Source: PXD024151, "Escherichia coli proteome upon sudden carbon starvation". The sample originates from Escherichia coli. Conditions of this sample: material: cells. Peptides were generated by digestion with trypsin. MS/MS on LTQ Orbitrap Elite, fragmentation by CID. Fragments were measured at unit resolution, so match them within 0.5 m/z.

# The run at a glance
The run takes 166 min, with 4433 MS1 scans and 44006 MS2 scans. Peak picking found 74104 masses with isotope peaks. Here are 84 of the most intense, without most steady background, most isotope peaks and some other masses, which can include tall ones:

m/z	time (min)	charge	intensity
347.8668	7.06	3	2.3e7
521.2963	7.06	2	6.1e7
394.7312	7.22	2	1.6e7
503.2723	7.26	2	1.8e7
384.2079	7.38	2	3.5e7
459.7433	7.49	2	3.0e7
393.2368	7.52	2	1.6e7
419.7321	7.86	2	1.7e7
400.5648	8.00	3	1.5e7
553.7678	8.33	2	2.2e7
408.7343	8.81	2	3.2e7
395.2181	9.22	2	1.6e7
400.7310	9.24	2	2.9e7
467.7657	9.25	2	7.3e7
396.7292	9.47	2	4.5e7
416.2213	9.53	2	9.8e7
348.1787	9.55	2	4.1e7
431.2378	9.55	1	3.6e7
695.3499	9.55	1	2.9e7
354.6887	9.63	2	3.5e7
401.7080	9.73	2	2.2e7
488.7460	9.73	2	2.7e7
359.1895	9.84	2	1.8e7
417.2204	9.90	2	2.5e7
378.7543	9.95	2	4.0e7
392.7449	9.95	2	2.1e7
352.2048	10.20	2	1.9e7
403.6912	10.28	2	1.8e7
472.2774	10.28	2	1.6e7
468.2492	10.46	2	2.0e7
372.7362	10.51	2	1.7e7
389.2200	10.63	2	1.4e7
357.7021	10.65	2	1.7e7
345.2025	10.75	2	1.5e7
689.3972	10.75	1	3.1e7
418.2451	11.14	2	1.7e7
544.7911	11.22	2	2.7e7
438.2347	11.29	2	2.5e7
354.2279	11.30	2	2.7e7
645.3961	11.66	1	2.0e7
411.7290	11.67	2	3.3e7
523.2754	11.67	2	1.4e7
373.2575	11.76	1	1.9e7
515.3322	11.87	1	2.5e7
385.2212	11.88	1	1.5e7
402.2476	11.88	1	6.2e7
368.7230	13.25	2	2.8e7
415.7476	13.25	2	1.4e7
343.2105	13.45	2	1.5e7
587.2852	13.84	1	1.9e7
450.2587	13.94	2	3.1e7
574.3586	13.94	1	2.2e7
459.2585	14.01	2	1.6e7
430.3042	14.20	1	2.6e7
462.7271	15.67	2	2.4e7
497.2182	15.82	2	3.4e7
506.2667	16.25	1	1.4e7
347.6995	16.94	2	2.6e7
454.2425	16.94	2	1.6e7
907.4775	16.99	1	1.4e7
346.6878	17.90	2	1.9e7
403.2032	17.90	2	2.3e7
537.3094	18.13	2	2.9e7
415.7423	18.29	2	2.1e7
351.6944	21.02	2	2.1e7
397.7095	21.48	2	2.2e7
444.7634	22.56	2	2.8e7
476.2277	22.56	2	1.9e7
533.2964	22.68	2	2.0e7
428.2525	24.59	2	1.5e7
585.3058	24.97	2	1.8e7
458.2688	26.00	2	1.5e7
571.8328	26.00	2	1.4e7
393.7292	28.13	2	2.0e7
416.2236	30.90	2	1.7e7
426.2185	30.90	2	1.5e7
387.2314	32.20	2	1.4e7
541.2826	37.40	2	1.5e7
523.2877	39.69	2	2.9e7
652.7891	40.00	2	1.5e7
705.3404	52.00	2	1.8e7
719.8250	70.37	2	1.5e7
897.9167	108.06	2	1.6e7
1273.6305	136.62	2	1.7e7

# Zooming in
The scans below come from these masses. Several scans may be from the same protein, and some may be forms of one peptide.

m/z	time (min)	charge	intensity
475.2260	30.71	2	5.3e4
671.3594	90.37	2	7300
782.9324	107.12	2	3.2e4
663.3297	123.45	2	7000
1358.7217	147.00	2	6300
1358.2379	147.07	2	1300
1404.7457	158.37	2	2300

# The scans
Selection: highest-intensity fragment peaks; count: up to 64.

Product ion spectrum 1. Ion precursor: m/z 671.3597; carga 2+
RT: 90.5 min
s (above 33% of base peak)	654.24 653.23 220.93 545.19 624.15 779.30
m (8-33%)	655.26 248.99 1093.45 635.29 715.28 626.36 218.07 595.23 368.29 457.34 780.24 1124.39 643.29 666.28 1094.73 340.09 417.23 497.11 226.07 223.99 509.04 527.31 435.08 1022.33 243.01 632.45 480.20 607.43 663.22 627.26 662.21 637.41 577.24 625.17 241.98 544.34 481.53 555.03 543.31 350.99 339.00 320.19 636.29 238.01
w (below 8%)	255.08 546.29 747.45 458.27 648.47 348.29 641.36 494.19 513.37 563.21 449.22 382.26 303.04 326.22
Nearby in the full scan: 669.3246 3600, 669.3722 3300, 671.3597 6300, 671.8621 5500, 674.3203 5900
Fragment matches: 218.07 y2; 494.19 y4; 595.23 y5; 666.28 y6; 779.30 y7; 1022.33 y9; 1093.45 y10; 248.99 b2; 320.19 b3; 435.08 b4; 563.21 b5; 747.45 b7; 1124.39 b10; 303.04 b3-NH3; 545.19 b5-H2O; 220.93 a2; 662.21 prec-H2O 2+; 780.24 y7 13C
Peptide call: TFADKLATFEAK
Certainty: 99%
Source protein: Dye-decolorizing peroxidase YfeX (yfeX, P76536)

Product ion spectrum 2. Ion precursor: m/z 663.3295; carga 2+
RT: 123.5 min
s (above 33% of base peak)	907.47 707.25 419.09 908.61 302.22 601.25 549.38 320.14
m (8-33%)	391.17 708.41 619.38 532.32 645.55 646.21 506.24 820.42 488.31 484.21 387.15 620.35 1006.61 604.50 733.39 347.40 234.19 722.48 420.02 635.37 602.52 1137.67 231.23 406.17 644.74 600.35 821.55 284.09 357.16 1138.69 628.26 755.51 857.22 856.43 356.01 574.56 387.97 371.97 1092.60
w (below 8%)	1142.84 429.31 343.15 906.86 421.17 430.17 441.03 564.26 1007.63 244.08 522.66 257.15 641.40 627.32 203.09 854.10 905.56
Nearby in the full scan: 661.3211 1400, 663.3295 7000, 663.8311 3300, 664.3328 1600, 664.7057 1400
Fragment matches: 234.19 y2; 347.40 y3; 604.50 y5; 707.25 y6; 820.42 y7; 907.47 y8; 1006.61 y9; 1137.67 y10; 320.14 b3; 419.09 b4; 506.24 b5; 619.38 b6; 722.48 b7; 1092.60 b10; 302.22 b3-H2O; 488.31 b5-H2O; 601.25 b6-H2O; 391.17 a4; 420.02 b4 13C; 708.41 y6 13C; 821.55 y7 13C; 908.61 y8 13C; 1007.63 y9 13C; 1138.69 y10 13C
Peptide call: TSMVSLCEQLSK
Certainty: 99%
Source protein: Ribosomal protein uS12 methylthiotransferase RimO (rimO, P0AEI5)

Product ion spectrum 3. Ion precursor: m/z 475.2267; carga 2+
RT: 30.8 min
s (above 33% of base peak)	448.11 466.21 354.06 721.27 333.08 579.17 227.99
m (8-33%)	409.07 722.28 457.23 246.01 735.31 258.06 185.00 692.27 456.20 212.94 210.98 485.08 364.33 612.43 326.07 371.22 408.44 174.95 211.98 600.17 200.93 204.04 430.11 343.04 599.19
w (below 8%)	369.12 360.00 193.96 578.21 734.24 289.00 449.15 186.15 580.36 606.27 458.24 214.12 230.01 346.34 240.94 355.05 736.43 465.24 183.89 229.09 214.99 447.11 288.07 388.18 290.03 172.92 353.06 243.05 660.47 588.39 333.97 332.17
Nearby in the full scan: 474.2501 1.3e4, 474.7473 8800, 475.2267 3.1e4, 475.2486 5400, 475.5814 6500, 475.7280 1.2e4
Fragment matches: 174.95 y1; 246.01 y2; 333.08 y3; 448.11 y4; 579.17 y5; 692.27 y6; 258.06 b2; 371.22 b3; 227.99 y2-H2O; 430.11 y4-H2O; 240.94 b2-NH3; 353.06 b3-H2O; 354.06 b3-NH3; 485.08 b4-NH3; 599.19 b5-H2O; 600.17 b5-NH3; 230.01 a2; 343.04 a3; 466.21 prec-H2O 2+; 355.05 b3-NH3 13C; 449.15 y4 13C; 580.36 y5 13C
Peptide call: QELMDSAR
Certainty: 99%
Source protein: Beta-hexosaminidase (nagZ, P75949)

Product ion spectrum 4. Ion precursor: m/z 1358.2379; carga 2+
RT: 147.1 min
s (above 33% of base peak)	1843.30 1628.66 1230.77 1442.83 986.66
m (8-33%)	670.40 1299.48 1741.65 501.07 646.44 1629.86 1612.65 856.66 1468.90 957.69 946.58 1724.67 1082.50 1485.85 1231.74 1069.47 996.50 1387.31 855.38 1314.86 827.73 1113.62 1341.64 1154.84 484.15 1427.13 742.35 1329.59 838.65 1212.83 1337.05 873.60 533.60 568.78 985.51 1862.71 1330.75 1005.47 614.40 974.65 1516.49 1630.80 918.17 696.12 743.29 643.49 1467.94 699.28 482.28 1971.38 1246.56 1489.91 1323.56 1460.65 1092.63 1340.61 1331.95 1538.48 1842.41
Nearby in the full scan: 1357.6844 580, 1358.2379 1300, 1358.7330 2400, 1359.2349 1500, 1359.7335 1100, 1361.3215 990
Fragment matches: 1230.77 y11; 1329.59 y12; 1442.83 y13; 1628.66 y15; 1843.30 y17; 1092.63 y20 2+; 873.60 b8; 974.65 b9; 1485.85 b14; 985.51 y9-NH3; 742.35 b7-H2O; 855.38 b8-H2O; 957.69 b9-NH3; 1467.94 b14-H2O; 1468.90 b14-NH3; 946.58 a9; 646.44 y6 or b6; 856.66 b8-NH3 or y8-H2O; 1231.74 y11 13C; 1330.75 y12 13C; 1629.86 y15 13C
Peptide call: LTGFLNNITLGELVNNQEVLDVSGR
Certainty: 90%
Source protein: HTH-type transcriptional regulator IscR (iscR, P0AGL0)

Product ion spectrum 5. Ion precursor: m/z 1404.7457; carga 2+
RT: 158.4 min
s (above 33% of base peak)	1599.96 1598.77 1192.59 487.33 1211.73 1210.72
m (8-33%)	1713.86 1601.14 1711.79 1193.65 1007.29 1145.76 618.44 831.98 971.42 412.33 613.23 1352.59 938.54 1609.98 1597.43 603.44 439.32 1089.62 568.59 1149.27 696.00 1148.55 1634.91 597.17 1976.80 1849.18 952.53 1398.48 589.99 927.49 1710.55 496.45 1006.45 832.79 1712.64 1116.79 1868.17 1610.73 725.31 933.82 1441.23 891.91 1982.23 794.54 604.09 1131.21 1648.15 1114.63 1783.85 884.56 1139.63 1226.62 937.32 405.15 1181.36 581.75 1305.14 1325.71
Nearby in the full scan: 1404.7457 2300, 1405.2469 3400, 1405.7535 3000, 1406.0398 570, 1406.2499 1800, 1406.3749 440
Fragment matches: 487.33 y5; 618.44 y6; 1145.76 y11; 1598.77 y15; 1711.79 y16; 1868.17 y18; 1982.23 y19; 1089.62 y21 2+; 1210.72 b12; 927.49 y9-H2O; 613.23 b6-H2O; 1192.59 b12-H2O; 603.44 a6; 1599.96 y15 13C; 1712.64 y16 13C
Peptide call: GEPAEFPVNGVIPGWIEALTLMPVGSK
Certainty: 90%
Source protein: FKBP-type 22 kDa peptidyl-prolyl cis-trans isomerase (fklB, P0A9L3)

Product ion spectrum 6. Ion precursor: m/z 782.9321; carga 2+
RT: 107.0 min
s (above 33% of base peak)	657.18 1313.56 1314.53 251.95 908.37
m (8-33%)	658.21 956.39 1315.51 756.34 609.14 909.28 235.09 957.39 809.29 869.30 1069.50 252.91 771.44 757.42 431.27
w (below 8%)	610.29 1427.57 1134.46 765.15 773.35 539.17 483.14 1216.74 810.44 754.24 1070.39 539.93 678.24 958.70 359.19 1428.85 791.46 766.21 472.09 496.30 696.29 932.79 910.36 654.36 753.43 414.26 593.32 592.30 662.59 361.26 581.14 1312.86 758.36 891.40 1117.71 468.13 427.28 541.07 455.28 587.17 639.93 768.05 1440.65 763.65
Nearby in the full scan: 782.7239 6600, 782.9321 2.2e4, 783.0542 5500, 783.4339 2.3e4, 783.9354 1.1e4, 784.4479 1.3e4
Fragment matches: 431.27 y4; 657.18 y6; 756.34 y7; 869.30 y8; 956.39 y9; 1069.50 y10; 1313.56 y12; 1427.57 y13; 251.95 b2; 609.14 b5; 696.29 b6; 809.29 b7; 908.37 b8; 1134.46 b10; 235.09 b2-NH3; 678.24 b6-H2O; 891.40 b8-NH3; 468.13 a4; 581.14 a5; 610.29 b5 13C; 658.21 y6 13C; 757.42 y7 13C; 810.44 b7 13C; 909.28 b8 13C; 957.39 y9 13C; 1070.39 y10 13C; 1314.53 y12 13C
Peptide call: HNPFLSLVPEQGVK
Certainty: 99%
Source protein: Ribosomal protein uS12 methylthiotransferase RimO (rimO, P0AEI5)

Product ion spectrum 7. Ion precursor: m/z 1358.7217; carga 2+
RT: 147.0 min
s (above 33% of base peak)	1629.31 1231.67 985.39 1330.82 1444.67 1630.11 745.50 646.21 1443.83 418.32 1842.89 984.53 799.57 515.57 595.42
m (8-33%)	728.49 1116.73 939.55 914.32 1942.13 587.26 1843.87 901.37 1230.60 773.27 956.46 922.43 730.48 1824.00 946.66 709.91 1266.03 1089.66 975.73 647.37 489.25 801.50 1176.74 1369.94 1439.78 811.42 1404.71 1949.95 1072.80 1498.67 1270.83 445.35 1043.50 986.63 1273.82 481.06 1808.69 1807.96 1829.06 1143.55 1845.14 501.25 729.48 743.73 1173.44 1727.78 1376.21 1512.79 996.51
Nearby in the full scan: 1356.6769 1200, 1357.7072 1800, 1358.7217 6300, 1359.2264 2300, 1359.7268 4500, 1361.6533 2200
Fragment matches: 418.32 y4; 745.50 y7; 1116.73 y10; 1231.67 y11; 1330.82 y12; 1443.83 y13; 1273.82 b12; 1842.89 b17; 728.49 y7-NH3; 956.46 b9-H2O; 1369.94 b13-NH3; 946.66 a9; 646.21 y6 or b6; 729.48 y7-NH3 13C
Peptide call: LTGFLNNITLGELVN(+0.98)NQEVLDVSGR
Certainty: 80%
Competing matches: LTGFLNNITLGELVNN(+0.98)QEVLDVSGR (prob. 10%)
Source protein: HTH-type transcriptional regulator IscR (iscR, P0AGL0)

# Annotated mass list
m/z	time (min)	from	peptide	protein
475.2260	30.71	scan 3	QELMDSAR	nagZ
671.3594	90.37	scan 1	TFADKLATFEAK	yfeX
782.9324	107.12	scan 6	HNPFLSLVPEQGVK	rimO
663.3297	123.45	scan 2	TSMVSLCEQLSK	rimO
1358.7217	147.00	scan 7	LTGFLNNITLGELVN(+0.98)NQEVLDVSGR (site uncertain)	iscR
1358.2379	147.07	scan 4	LTGFLNNITLGELVNNQEVLDVSGR	iscR
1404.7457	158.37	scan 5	GEPAEFPVNGVIPGWIEALTLMPVGSK	fklB

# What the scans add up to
- Scans 2 and 6: 2 peptides of Ribosomal protein uS12 methylthiotransferase RimO (rimO, P0AEI5). These scans cover residues 122-135 and 217-228 of its 441 residues.